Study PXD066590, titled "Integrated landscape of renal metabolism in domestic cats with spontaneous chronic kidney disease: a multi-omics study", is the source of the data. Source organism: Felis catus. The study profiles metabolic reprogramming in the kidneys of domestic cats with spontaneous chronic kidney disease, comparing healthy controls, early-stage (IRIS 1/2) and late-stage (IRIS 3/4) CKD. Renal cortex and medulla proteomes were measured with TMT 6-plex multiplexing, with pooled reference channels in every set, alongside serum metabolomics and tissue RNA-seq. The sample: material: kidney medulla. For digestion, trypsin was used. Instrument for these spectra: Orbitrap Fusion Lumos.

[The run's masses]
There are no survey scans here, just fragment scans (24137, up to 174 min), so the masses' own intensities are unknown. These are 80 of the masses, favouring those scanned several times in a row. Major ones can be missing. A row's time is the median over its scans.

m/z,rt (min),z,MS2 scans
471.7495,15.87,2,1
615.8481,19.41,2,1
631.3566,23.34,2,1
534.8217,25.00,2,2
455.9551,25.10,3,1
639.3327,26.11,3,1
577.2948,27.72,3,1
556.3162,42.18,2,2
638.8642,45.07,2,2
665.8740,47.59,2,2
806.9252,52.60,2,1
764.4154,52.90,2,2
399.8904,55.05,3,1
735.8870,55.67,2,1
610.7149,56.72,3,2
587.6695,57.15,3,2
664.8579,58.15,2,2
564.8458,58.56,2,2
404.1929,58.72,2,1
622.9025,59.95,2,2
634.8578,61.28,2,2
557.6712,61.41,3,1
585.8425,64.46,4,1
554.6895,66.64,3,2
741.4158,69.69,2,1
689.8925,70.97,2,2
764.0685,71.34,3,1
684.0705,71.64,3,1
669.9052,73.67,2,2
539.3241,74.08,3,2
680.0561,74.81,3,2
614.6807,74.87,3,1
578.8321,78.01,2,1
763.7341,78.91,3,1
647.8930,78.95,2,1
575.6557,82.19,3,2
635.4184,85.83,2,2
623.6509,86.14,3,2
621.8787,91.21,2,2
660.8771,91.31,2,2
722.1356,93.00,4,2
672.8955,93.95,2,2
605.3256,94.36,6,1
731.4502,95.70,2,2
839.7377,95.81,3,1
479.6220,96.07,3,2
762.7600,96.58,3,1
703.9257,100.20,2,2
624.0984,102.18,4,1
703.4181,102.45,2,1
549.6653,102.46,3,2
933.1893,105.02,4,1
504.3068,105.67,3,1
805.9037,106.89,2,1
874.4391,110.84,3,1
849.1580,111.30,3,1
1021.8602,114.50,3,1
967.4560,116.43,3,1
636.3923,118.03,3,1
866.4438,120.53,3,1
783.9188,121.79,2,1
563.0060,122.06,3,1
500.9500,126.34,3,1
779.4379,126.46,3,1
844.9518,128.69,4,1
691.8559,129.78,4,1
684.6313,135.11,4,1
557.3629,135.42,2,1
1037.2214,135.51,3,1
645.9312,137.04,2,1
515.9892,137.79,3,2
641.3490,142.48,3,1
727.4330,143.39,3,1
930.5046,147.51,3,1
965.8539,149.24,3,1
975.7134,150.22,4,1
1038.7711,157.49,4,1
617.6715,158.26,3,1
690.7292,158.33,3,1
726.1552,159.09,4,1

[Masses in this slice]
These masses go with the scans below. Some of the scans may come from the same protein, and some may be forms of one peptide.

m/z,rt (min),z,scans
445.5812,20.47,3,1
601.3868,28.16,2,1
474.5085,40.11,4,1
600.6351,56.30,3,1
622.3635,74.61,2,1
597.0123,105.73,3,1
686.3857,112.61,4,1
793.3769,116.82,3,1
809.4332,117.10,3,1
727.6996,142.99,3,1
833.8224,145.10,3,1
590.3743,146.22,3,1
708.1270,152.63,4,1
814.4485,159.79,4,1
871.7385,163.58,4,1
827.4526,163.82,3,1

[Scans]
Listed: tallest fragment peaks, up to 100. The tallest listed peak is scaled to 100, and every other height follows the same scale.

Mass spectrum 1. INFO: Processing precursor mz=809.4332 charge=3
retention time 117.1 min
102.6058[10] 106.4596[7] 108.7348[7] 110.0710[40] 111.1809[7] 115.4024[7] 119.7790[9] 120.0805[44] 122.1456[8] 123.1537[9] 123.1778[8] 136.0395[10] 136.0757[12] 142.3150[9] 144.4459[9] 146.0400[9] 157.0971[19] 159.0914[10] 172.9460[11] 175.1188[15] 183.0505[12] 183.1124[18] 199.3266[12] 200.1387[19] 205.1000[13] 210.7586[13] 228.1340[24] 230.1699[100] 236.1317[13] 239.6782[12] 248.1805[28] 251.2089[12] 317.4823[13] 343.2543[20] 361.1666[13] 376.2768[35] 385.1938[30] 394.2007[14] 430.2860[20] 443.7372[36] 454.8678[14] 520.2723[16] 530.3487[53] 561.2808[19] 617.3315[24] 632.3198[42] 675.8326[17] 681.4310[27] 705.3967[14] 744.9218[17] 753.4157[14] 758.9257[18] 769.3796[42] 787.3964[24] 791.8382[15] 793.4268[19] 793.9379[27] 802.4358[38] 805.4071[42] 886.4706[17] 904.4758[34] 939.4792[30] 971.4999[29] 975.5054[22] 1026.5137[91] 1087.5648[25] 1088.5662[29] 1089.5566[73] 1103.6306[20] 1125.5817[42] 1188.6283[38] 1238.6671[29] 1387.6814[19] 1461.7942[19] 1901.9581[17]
Peak annotations:
mz,ion
110.0710,imm(H)
175.1188,y1
228.1340,internal VAG
230.1699,tag ion
385.1938,y7++
561.2808,y5
617.3315,b3
632.3198,y6
769.3796,y7
787.3964,b5-H2O
802.4358,y17-H2O++
805.4071,b5
886.4706,b6-H2O
904.4758,b6
939.4792,y9
975.5054,b7
1026.5137,y10
1089.5566,b9
1125.5817,y11
1188.6283,b10
1238.6671,y12
Leading candidate: [+229.1629]-C[+57.0215]LNSTVAGGVLVSGLHASMAPR (highly likely)

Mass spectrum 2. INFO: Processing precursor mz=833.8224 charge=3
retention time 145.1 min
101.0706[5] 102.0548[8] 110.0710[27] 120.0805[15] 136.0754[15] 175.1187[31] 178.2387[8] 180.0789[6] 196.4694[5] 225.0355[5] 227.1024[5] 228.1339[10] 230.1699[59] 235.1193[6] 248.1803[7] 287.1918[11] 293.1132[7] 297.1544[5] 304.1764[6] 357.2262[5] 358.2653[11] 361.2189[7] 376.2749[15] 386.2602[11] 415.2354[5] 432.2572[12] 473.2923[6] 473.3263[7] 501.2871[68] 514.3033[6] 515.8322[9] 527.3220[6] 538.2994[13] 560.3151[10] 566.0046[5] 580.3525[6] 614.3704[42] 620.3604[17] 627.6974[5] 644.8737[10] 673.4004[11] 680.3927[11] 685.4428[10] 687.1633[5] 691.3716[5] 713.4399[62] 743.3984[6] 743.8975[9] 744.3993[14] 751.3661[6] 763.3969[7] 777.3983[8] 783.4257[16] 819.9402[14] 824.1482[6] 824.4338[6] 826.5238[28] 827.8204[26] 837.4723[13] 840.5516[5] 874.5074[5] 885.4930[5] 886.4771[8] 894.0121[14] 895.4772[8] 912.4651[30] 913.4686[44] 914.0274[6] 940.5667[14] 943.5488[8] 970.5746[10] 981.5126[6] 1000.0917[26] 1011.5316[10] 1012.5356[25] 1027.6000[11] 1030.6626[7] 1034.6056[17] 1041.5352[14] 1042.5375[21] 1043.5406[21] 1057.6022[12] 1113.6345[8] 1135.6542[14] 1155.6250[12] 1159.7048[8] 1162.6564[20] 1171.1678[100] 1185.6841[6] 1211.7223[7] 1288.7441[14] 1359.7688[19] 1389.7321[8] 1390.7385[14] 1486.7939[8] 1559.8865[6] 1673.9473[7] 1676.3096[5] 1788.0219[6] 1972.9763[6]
Peak annotations:
mz,ion
101.0706,imm(Q)
102.0548,imm(E)
175.1187,y1
228.1339,internal LN
230.1699,tag ion
287.1918,b1
358.2653,a2
361.2189,y3
386.2602,b2
432.2572,y4
473.2923,a3
501.2871,b3
515.8322,y7++
560.3151,y5
580.3525,y8++
614.3704,b4
644.8737,y9++
673.4004,y6
680.3927,y10++
685.4428,a5
713.4399,b5
826.5238,b6
827.8204,precursor-H2O+++
837.4723,y13++
885.4930,y14-NH3++
894.0121,y14++
914.0274,b13++
940.5667,b7
943.5488,y15++
970.5746,b14++
1000.0917,y16++
1027.6000,b8
1030.6626,y7
1034.6056,b15++
1057.6022,y17++
1113.6345,b17++
1159.7048,y8
1211.7223,b10
1288.7441,y9
1359.7688,y10
1559.8865,y12
1673.9473,y13
Leading candidate: [+229.1629]-GVDLVLNSLAEEK[+229.1629]LQASVR (almost certain)
Apparently also in the isolation window: [+229.1629]-GVSFYEVPPHLFAVADTVYR, 3+, precursor 832.78. Ions: y4 538.2994, b4 620.3604, b5 783.4257, b6 912.4651, b7 1011.5316, y9 1041.5352

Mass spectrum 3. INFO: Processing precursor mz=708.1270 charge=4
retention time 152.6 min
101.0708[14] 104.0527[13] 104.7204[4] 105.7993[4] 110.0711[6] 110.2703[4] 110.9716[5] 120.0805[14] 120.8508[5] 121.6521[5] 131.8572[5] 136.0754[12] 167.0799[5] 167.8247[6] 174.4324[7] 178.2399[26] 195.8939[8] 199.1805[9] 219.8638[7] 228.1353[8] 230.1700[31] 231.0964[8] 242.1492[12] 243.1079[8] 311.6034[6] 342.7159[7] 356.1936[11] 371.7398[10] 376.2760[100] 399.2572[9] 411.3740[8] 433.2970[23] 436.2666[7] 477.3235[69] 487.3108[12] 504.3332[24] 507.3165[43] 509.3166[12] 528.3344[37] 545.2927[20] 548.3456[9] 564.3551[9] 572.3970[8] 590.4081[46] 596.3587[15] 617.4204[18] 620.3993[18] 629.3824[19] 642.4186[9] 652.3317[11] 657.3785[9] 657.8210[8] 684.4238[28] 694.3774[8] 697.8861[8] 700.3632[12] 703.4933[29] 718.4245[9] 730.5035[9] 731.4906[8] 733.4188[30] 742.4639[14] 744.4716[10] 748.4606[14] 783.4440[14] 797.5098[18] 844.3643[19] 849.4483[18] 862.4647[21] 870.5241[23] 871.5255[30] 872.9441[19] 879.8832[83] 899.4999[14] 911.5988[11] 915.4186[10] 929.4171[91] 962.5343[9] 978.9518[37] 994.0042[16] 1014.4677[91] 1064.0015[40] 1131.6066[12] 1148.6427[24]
Peak annotations:
mz,ion
120.0805,imm(F)
136.0754,imm(Y)
230.1700,tag ion
376.2760,y1
477.3235,y2
545.2927,b3-H2O
572.3970,y3-H2O
590.4081,y3
703.4933,y4
844.3643,b13++
879.8832,b14++
929.4171,b15++
978.9518,b16++
1014.4677,b17++
1064.0015,b18++
Leading candidate: [+229.1629]-AFDESGDGYC[+57.0215]RAEAVVAVLLTK[+229.1629] (highly likely)
Apparently also in the isolation window: [+229.1629]-AVQTLQMELQQIMK[+229.1629], 3+, precursor 707.07. Ions: y2 507.3165, b3 528.3344, y3 620.3993, b4 629.3824, b5 742.4639, y4 748.4606, b6 870.5241

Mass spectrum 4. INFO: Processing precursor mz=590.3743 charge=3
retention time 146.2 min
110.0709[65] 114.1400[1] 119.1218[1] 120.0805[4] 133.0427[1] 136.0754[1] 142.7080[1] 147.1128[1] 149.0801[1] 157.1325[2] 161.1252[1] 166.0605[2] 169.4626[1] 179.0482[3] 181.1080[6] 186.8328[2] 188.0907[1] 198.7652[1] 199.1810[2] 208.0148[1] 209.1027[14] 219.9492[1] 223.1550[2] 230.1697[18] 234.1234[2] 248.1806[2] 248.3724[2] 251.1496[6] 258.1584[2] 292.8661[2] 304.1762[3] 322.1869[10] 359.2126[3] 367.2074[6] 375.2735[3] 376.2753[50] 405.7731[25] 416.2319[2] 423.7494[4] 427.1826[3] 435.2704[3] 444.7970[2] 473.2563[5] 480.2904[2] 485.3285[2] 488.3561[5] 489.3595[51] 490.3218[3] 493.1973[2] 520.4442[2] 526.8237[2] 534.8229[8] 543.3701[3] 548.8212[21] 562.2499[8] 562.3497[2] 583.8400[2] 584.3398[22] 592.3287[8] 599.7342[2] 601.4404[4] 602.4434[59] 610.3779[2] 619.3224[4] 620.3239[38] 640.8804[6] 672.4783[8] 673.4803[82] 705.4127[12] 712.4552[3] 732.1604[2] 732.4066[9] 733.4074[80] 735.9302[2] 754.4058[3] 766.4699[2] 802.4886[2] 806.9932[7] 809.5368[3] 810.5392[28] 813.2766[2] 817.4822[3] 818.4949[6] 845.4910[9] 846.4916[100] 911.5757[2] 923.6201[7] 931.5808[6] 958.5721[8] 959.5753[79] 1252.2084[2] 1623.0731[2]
Peak annotations:
mz,ion
110.0709,imm(H)
120.0805,imm(F)
181.1080,internal HA-CO
209.1027,internal HA
223.1550,internal LH-CO
230.1697,tag ion
251.1496,internal LH
322.1869,internal LHA
359.2126,b1
376.2753,y1
405.7731,y5++
416.2319,b2
435.2704,internal LLHA
473.2563,b3
489.3595,y2
548.8212,b8++
584.3398,b9++
592.3287,a4
602.4434,y3
620.3239,b4
640.8804,b10++
673.4803,y4
705.4127,a5
733.4074,b5
810.5392,y5
818.4949,a6
846.4916,b6
923.6201,y6
931.5808,a7
959.5753,b7
Leading candidate: [+229.1629]-EGGFLLLHALLK[+229.1629] (almost certain)

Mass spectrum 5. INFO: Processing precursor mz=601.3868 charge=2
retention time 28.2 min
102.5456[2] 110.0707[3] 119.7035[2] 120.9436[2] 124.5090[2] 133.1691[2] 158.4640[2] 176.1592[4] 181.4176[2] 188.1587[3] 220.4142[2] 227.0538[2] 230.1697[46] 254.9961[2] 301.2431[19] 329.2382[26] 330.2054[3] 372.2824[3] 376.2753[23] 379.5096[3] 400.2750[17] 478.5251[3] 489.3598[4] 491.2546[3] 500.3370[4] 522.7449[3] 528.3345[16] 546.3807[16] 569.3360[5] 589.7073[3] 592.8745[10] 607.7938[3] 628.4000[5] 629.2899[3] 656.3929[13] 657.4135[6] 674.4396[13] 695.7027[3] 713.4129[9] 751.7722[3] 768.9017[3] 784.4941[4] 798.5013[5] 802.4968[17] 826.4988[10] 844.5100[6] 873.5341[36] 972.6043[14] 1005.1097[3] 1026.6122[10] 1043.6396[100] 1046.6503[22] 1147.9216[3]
Peak annotations:
mz,ion
230.1697,tag ion
301.2431,a1
329.2382,b1
372.2824,a2
376.2753,y1
400.2750,b2
489.3598,y2
500.3370,a3
528.3345,b3
546.3807,y3
592.8745,precursor-NH3++
628.4000,a4
656.3929,b4
657.4135,y4-NH3
674.4396,y4
713.4129,b5
798.5013,a6
802.4968,y5
826.4988,b6
873.5341,y6
Leading candidate: [+229.1629]-VAQQGLK[+229.1629] (almost certain)

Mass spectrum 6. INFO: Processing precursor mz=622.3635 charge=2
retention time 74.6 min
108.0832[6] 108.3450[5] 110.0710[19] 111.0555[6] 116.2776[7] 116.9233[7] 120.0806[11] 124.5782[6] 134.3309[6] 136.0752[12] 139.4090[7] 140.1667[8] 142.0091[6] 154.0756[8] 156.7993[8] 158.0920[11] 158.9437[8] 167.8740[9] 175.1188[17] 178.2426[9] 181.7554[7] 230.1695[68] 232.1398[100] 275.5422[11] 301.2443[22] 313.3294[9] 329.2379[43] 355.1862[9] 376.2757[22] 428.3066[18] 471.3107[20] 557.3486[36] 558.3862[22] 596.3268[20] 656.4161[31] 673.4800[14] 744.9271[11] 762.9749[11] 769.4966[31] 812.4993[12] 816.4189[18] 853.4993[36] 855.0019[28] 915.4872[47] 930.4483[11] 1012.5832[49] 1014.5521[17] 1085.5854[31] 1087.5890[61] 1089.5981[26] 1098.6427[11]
Peak annotations:
mz,ion
158.0920,y1-NH3
175.1188,y1
230.1695,tag ion
232.1398,y2
301.2443,a1
329.2379,b1
428.3066,b2
557.3486,b3
656.4161,b4
769.4966,b5
816.4189,y8
915.4872,y9
1012.5832,b8
Leading candidate: [+229.1629]-VVEVLAGDGR (almost certain)

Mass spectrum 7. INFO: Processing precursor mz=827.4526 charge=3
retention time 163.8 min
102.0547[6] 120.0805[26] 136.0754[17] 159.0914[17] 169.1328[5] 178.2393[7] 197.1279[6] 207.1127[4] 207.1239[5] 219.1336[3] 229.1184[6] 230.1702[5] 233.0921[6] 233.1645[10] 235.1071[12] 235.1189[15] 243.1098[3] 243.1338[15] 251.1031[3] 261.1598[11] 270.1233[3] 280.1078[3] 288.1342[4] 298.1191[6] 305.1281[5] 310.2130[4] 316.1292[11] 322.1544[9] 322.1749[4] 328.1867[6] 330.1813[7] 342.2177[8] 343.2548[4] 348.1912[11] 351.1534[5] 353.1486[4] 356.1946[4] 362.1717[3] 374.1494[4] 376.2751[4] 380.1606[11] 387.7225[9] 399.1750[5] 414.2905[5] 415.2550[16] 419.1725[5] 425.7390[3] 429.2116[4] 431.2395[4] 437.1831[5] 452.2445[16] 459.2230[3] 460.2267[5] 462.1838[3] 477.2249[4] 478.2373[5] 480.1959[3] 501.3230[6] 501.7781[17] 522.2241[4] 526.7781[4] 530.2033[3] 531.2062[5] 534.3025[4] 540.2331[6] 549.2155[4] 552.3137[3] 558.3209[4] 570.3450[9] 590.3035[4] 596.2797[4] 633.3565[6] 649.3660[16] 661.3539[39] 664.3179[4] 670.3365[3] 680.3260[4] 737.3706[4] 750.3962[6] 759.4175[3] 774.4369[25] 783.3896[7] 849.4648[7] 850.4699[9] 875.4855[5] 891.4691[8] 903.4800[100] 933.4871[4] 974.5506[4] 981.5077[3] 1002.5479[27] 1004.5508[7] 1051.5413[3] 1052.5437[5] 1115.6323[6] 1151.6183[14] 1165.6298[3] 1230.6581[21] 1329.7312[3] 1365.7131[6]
Peak annotations:
mz,ion
102.0547,imm(E)
120.0805,imm(F)
169.1328,internal PV-CO
197.1279,internal PV
207.1239,internal PH-CO
219.1336,y2
229.1184,internal EV
230.1702,tag ion
233.1645,internal FL-CO
235.1189,internal PH
243.1098,internal NQ
243.1338,internal LE
261.1598,internal FL
310.2130,internal PVL
328.1867,internal VLD
343.2548,b1
356.1946,internal LNQ
362.1717,internal DVF
414.2905,b2
415.2550,y4
431.2395,internal PHPV
460.2267,internal QPHP
501.3230,b3
534.3025,y5-H2O
552.3137,y5
633.3565,a4
649.3660,y6
661.3539,b4
759.4175,y7-H2O
774.4369,b5
875.4855,a6
891.4691,y8
903.4800,b6
974.5506,a7
981.5077,y17-H2O++
1002.5479,b7
1004.5508,y9
1115.6323,b8
1151.6183,y10
1230.6581,b9
1329.7312,b10
1365.7131,y12
Leading candidate: [+229.1629]-IASC[+57.0215]LEVLDVFLNQPHPVLS (almost certain)

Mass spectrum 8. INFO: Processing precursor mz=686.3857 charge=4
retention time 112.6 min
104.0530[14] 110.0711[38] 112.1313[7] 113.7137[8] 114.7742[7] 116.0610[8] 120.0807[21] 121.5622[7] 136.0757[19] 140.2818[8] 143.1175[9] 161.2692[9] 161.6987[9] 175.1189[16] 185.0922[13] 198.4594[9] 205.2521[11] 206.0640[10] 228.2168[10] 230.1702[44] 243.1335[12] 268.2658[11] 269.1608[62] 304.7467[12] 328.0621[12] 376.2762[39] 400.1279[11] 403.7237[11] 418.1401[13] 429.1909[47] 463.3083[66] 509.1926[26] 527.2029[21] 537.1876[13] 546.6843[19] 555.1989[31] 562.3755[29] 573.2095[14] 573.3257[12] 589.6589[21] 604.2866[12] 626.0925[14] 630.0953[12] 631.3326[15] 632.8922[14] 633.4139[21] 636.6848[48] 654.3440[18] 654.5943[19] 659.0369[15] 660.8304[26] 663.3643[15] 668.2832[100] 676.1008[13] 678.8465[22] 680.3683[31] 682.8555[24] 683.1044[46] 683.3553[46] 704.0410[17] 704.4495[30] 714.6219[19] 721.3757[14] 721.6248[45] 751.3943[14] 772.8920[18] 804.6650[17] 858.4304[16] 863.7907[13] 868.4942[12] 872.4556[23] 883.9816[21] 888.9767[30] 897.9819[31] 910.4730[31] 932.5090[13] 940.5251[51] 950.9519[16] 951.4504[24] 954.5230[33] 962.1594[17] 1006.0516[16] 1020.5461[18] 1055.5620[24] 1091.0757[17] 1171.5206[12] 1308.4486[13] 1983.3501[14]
Peak annotations:
mz,ion
104.0530,imm(M)
230.1702,tag ion
376.2762,y1
463.3083,y2
562.3755,y3
633.4139,y4
636.6848,b15+++
680.3683,b16+++
704.0410,b17+++
704.4495,y5
888.9767,b14-H2O++
897.9819,b14++
954.5230,b15++
1055.5620,b17++
1091.0757,b18++
Leading candidate: [+229.1629]-REEPEAVLRETGPTLMAAVSK[+229.1629] (highly likely)

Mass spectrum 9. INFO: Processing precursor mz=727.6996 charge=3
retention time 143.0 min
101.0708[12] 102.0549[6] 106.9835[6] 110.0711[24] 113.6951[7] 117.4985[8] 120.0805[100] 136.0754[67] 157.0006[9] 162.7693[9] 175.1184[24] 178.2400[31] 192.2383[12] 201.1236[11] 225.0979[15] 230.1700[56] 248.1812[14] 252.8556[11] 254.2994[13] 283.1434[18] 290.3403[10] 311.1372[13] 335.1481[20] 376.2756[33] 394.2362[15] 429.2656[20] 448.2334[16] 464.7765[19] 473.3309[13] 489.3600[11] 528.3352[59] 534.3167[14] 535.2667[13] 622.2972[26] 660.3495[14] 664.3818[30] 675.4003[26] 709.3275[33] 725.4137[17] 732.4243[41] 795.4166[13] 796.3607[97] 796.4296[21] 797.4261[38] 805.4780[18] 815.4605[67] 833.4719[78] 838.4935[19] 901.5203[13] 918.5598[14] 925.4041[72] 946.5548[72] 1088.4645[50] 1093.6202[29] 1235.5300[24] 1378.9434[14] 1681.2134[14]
Peak annotations:
mz,ion
101.0708,imm(Q)
102.0549,imm(E)
120.0805,imm(F)
136.0754,imm(Y)
175.1184,y1
201.1236,internal SI
230.1700,tag ion
283.1434,internal FY-CO
311.1372,internal FY
335.1481,y2
429.2656,b2
448.2334,y3
528.3352,b3
535.2667,y4
622.2972,y5
675.4003,b4
709.3275,y6
732.4243,b5
796.3607,y7
805.4780,a6
815.4605,b6-H2O
833.4719,b6
918.5598,a7
925.4041,y8
946.5548,b7
1088.4645,y9
1093.6202,b8
1235.5300,y10
Leading candidate: [+229.1629]-AQVFGTLFYESSSSIC[+57.0215]R (almost certain)

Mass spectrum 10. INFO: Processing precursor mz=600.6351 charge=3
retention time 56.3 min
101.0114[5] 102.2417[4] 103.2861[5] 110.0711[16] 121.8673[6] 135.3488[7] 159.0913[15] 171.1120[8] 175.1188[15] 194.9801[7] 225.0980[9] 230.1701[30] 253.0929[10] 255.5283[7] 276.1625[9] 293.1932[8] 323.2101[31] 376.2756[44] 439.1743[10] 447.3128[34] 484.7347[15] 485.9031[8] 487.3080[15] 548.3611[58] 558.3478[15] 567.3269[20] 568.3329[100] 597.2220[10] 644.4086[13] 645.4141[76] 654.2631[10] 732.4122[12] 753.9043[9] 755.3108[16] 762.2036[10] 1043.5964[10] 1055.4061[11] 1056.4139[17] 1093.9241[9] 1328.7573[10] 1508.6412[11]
Peak annotations:
mz,ion
110.0711,imm(H)
159.0913,imm(W)
225.0980,internal HS
230.1701,tag ion
253.0929,internal DH
323.2101,y4++
376.2756,y1
439.1743,b3
447.3128,y2
548.3611,y3
645.4141,y4
654.2631,b5
755.3108,b6
1056.4139,b8
Leading candidate: WDHSQTWDVPTAK[+229.1629] (almost certain)

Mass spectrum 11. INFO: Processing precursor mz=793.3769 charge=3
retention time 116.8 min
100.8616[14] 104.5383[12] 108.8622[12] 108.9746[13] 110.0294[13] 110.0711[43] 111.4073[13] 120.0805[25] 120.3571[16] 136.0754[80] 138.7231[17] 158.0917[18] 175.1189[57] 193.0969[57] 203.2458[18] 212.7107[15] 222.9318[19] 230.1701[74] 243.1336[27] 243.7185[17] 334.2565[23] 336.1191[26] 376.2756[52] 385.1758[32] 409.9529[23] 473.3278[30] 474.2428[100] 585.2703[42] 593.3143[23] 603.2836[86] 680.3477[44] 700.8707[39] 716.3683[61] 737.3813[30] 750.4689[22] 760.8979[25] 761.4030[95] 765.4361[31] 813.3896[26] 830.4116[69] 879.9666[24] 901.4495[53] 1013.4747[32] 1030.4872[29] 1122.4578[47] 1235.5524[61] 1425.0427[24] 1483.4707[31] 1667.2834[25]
Peak annotations:
mz,ion
110.0711,imm(H)
120.0805,imm(F)
136.0754,imm(Y)
158.0917,y1-NH3
175.1189,y1
193.0969,a2
243.1336,internal LE
336.1191,b3
474.2428,y5
585.2703,y6-H2O
603.2836,y6
680.3477,internal PHFQGI
716.3683,y7
813.3896,y8-NH3
830.4116,y8
901.4495,y9
1030.4872,y10
1122.4578,b10
1235.5524,b11
Leading candidate: GYDYGPHFQGILEANLEGNAGR (highly likely)

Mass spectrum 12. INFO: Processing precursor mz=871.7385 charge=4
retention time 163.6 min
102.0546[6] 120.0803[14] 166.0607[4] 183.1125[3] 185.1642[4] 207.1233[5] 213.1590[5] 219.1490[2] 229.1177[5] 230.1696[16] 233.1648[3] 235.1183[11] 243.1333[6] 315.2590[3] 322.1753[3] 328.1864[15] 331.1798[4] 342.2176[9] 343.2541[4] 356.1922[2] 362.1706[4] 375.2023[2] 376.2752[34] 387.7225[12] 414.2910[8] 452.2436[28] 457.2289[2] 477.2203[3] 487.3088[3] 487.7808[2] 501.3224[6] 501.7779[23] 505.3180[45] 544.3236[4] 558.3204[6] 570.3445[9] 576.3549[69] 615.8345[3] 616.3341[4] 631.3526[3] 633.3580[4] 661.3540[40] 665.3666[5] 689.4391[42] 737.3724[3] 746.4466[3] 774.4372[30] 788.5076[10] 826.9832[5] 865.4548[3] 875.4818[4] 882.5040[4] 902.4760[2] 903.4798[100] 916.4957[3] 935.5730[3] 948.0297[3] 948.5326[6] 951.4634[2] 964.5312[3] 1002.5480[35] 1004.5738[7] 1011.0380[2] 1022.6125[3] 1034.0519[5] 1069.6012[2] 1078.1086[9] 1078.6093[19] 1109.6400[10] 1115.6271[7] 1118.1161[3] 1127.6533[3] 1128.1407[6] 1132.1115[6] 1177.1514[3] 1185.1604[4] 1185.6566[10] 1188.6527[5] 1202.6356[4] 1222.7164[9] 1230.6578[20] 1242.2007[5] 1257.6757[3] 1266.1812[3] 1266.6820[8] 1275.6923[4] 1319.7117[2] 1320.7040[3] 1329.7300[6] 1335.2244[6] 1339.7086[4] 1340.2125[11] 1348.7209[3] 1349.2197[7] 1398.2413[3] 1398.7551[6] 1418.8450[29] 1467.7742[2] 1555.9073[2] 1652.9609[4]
Compared with scan 7, the neutral mass is about 1003.59 Da heavier. Shared peaks include scan 7's b3, b4, b5, b6, b7, b8, b9 and b10. Moved by the same mass: scan 7's y2 to 1222.7164 (y9 here), y4 to 1418.8450 (y11 here), y5 to 1555.9073 (y12 here), y6 to 1652.9609 (y13 here).
Peak annotations:
mz,ion
102.0546,imm(E)
120.0803,imm(F)
185.1642,internal VL-CO
207.1233,internal PH-CO
213.1590,internal VL
229.1177,internal EV
230.1696,tag ion
235.1183,internal PH
243.1333,internal LE
315.2590,a1
328.1864,internal VLD
343.2541,b1
356.1922,internal LNQ
362.1706,internal DVF
375.2023,internal FLN
376.2752,y1
414.2910,b2
457.2289,internal EVLD
477.2203,internal NQPH
487.3088,y2-H2O
501.3224,b3
505.3180,y2
544.3236,internal PHPVL
576.3549,y3
631.3526,internal PHPVLS
633.3580,a4
661.3540,b4
689.4391,y4
746.4466,a5
774.4372,b5
788.5076,y5
826.9832,y13++
875.4818,a6
882.5040,y14-NH3++
903.4798,b6
935.5730,y6
948.0297,y15++
948.5326,y15++ isotope
1002.5480,b7
1004.5738,y16++
1022.6125,y7
1069.6012,y17-NH3++
1078.1086,y17++
1078.6093,y17++ isotope
1109.6400,y8
1115.6271,b8
1185.1604,y19++
1185.6566,y19++ isotope
1222.7164,y9
1230.6578,b9
1266.1812,b21-H2O++
1266.6820,b21-NH3++
1329.7300,b10
1339.7086,b22-H2O++
1340.2125,b22-NH3++
1348.7209,b22++
1349.2197,b22++ isotope
1398.2413,b23++
1398.7551,b23++ isotope
1418.8450,y11
1555.9073,y12
1652.9609,y13
Leading candidate: [+229.1629]-IASC[+57.0215]LEVLDVFLNQPHPVLSSFVLAEK[+229.1629] (almost certain)

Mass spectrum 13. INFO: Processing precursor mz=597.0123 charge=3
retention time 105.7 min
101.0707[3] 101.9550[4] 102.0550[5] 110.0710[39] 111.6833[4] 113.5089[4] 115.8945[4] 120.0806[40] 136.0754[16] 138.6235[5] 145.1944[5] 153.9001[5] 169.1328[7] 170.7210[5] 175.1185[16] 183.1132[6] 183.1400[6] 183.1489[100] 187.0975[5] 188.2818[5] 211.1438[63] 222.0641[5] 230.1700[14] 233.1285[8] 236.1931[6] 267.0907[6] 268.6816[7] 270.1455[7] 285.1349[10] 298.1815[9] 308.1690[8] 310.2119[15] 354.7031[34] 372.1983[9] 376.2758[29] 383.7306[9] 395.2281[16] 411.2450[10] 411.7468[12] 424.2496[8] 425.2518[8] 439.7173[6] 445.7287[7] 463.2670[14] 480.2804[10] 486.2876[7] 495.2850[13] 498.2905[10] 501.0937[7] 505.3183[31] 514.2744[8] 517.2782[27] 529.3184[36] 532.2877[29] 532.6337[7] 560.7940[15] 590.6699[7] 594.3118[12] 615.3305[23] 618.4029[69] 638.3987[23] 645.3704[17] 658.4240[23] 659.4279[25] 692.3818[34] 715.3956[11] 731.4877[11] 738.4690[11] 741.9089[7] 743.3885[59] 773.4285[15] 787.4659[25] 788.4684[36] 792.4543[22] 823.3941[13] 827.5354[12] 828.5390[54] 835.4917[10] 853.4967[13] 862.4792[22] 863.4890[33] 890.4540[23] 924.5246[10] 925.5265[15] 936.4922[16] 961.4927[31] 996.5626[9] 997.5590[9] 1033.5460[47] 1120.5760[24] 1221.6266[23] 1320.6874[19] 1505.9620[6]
Peak annotations:
mz,ion
101.0707,imm(Q)
102.0550,imm(E)
120.0806,imm(F)
230.1700,tag ion
376.2758,y1
486.2876,b2
505.3183,y2
615.3305,b3
618.4029,y3
715.3956,a4
731.4877,y4
743.3885,b4
828.5390,y5
890.4540,b5
961.4927,b6
Leading candidate: [+229.1629]-QQEQFAPILEK[+229.1629] (almost certain)
Apparently also in the isolation window: [+229.1629]-GLEYVAHEGLVTLR, 3+, precursor 596.01. Ions: y1 175.1185, b3 529.3184, y6 658.4240, b4 692.3818, y7 787.4659, y8 924.5246

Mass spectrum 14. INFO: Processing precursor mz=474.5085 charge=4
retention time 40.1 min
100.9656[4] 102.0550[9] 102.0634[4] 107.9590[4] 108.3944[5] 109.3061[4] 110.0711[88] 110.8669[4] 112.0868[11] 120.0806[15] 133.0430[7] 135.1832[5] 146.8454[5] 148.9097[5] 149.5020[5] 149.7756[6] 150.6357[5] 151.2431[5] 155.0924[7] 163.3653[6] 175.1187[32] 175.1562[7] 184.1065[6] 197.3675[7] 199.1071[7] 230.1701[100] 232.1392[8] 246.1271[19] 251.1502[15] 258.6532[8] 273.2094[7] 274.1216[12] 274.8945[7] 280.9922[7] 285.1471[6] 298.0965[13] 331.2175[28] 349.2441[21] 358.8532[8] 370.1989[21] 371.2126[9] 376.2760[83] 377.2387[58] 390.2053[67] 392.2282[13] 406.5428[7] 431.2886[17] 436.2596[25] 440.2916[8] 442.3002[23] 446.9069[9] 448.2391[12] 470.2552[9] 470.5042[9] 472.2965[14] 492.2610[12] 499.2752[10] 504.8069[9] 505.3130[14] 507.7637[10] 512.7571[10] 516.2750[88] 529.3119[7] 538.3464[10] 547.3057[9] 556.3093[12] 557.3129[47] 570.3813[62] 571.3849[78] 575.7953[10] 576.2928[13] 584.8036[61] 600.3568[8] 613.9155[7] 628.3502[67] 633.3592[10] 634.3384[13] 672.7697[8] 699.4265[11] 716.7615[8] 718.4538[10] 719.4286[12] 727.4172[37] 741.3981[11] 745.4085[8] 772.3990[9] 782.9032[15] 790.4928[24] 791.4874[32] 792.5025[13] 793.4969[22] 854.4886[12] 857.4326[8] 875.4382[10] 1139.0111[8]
Peak annotations:
mz,ion
102.0550,imm(E)
110.0711,imm(H)
112.0868,imm(R-NH3)
133.0430,imm(C(cam))
175.1187,y1
230.1701,tag ion
258.6532,y4++
331.2175,b1
371.2126,y3-NH3
390.2053,y9+++
436.2596,y7++
446.9069,y11+++
470.2552,precursor-NH3++++
470.5042,precursor-NH3++++ isotope
499.2752,y4-NH3
507.7637,y8-NH3++
512.7571,b7++
516.2750,y8++
557.3129,b3
575.7953,y9-H2O++
576.2928,y9-NH3++
584.8036,y9++
600.3568,a4
628.3502,b4
634.3384,y10++
699.4265,a5
727.4172,b5
741.3981,y6-NH3
782.9032,b12++
854.4886,y7-NH3
Leading candidate: [+229.1629]-TPEAVHC[+57.0215]LLEQGRR (almost certain)

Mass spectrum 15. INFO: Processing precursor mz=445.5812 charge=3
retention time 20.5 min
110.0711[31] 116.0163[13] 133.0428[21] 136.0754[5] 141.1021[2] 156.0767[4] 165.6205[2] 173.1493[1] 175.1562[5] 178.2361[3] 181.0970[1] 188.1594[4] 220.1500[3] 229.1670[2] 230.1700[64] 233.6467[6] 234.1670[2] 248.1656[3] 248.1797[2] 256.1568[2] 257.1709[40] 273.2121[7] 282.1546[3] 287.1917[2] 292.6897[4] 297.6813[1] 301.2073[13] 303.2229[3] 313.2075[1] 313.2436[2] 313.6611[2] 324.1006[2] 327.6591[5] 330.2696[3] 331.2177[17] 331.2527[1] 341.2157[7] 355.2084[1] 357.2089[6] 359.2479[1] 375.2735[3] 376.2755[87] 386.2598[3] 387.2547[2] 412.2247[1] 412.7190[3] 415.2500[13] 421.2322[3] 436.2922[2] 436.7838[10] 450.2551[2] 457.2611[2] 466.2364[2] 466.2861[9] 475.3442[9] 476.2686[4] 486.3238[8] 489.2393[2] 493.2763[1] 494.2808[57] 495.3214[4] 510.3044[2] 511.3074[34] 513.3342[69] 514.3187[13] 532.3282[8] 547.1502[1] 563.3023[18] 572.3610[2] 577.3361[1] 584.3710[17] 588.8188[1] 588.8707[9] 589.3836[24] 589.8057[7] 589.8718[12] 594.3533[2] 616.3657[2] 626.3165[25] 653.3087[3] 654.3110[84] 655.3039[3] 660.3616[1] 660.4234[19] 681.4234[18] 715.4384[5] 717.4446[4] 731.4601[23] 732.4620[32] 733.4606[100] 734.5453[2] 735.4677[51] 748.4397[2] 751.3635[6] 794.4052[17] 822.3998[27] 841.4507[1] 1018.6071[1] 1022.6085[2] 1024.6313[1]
Peak annotations:
mz,ion
110.0711,imm(H)
133.0428,imm(C(cam))
136.0754,imm(Y)
230.1700,tag ion
257.1709,y2++
292.6897,y3++
303.2229,a1
324.1006,internal YC[+57.0215]
331.2177,b1
341.2157,y4++
359.2479,y1-NH3
376.2755,y1
412.7190,y5-NH3++
421.2322,y5++
466.2861,a2
476.2686,b2-H2O
494.2808,b2
495.3214,y2-H2O
513.3342,y2
584.3710,y3
626.3165,a3
654.3110,b3
681.4234,y4
751.3635,b4
794.4052,a5
822.3998,b5
841.4507,y5
Leading candidate: [+229.1629]-TYC[+57.0215]PAHK[+229.1629] (almost certain)

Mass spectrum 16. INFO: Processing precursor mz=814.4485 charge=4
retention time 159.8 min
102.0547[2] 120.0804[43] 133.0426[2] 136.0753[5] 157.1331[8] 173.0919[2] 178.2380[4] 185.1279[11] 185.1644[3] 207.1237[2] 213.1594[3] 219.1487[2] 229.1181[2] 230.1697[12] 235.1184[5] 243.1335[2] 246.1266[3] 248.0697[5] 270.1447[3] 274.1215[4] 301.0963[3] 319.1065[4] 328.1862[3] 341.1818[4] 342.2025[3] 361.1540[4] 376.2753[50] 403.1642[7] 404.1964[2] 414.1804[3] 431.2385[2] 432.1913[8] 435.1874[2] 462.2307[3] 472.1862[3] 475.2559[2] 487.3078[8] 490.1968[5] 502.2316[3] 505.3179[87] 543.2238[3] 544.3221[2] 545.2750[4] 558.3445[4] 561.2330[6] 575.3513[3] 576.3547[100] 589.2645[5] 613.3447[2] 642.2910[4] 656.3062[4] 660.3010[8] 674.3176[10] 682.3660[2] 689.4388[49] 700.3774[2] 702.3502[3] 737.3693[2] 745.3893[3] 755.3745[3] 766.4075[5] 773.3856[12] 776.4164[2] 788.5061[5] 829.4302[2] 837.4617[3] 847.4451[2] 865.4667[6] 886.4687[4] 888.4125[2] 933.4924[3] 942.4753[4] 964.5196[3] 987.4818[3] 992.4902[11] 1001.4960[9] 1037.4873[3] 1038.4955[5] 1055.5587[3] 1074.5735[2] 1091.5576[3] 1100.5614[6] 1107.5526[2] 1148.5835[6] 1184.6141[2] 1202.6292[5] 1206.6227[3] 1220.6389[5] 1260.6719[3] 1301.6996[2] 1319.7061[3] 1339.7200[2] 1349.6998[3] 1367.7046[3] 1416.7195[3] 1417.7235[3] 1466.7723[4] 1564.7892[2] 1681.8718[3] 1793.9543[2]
Compared with scan 12, this peptide measures about 229.16 Da lighter. Recurring here: that scan's y1, y2, y3, y4 and y5. Moved by the same mass: scan 12's b2 to 185.1279, b4 to 432.1913, b5 to 545.2750, b6 to 674.3176, b7 to 773.3856.
Peak annotations:
mz,ion
102.0547,imm(E)
120.0804,imm(F)
133.0426,imm(C(cam))
157.1331,a2
185.1279,b2
185.1644,internal VL-CO
207.1237,internal PH-CO
213.1594,internal VL
229.1181,internal EV
230.1697,tag ion
235.1184,internal PH
243.1335,internal LE
246.1266,internal C[+57.0215]L-CO
248.0697,internal SC[+57.0215]
274.1215,internal C[+57.0215]L
301.0963,internal ASC[+57.0215]-H2O
319.1065,internal ASC[+57.0215]
328.1862,internal VLD
342.2025,internal LEV
361.1540,internal SC[+57.0215]L
376.2753,y1
403.1642,internal C[+57.0215]LE
404.1964,a4
414.1804,b4-H2O
431.2385,internal PHPV
432.1913,b4
475.2559,internal LDVF
487.3078,y2-H2O
490.1968,internal SC[+57.0215]LE
502.2316,internal C[+57.0215]LEV
505.3179,y2
544.3221,internal PHPVL
545.2750,b5
558.3445,y3-H2O
576.3547,y3
656.3062,b6-H2O
674.3176,b6
689.4388,y4
745.3893,a7
755.3745,b7-H2O
773.3856,b7
788.5061,y5
886.4687,b8
1001.4960,b9
1100.5614,b10
1681.8718,b15-H2O
Leading candidate: IASC[+57.0215]LEVLDVFLNQPHPVLSSFVLAEK[+229.1629] (almost certain)

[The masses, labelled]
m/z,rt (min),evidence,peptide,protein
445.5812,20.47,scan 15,[+229.1629]-TYC[+57.0215]PAHK[+229.1629],FASN
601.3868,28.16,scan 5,[+229.1629]-VAQQGLK[+229.1629],FASN
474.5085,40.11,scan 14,[+229.1629]-TPEAVHC[+57.0215]LLEQGRR,FASN
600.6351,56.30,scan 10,WDHSQTWDVPTAK[+229.1629],FASN
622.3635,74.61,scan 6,[+229.1629]-VVEVLAGDGR,FASN
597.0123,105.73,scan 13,[+229.1629]-QQEQFAPILEK[+229.1629],FASN
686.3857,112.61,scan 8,[+229.1629]-REEPEAVLRETGPTLMAAVSK[+229.1629],FASN
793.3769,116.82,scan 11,GYDYGPHFQGILEANLEGNAGR,FASN
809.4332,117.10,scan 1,[+229.1629]-C[+57.0215]LNSTVAGGVLVSGLHASMAPR,FASN
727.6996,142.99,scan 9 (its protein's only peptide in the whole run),[+229.1629]-AQVFGTLFYESSSSIC[+57.0215]R,CRISPLD2 (rests on one peptide)
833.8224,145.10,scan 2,[+229.1629]-GVDLVLNSLAEEK[+229.1629]LQASVR,FASN
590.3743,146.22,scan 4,[+229.1629]-EGGFLLLHALLK[+229.1629],FASN
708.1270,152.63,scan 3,[+229.1629]-AFDESGDGYC[+57.0215]RAEAVVAVLLTK[+229.1629],FASN
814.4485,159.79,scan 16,IASC[+57.0215]LEVLDVFLNQPHPVLSSFVLAEK[+229.1629],FASN
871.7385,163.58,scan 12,[+229.1629]-IASC[+57.0215]LEVLDVFLNQPHPVLSSFVLAEK[+229.1629],FASN
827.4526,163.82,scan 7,[+229.1629]-IASC[+57.0215]LEVLDVFLNQPHPVLS,FASN

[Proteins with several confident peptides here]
- Scans 1, 2, 3, 4, 5, 6, 7, 8, 10, 11, 12, 13, 14, 15 and 16: 14 peptides of Fatty acid synthase (FASN, A0ABI7YDG3). These scans cover residues 367-388, 583-596, 989-1001, 1153-1174, 1238-1259, 1261-1271, 1307-1313, 1397-1406, 1493-1504, 1895-1913, 2013-2040 and 2243-2269 of its 2668 residues.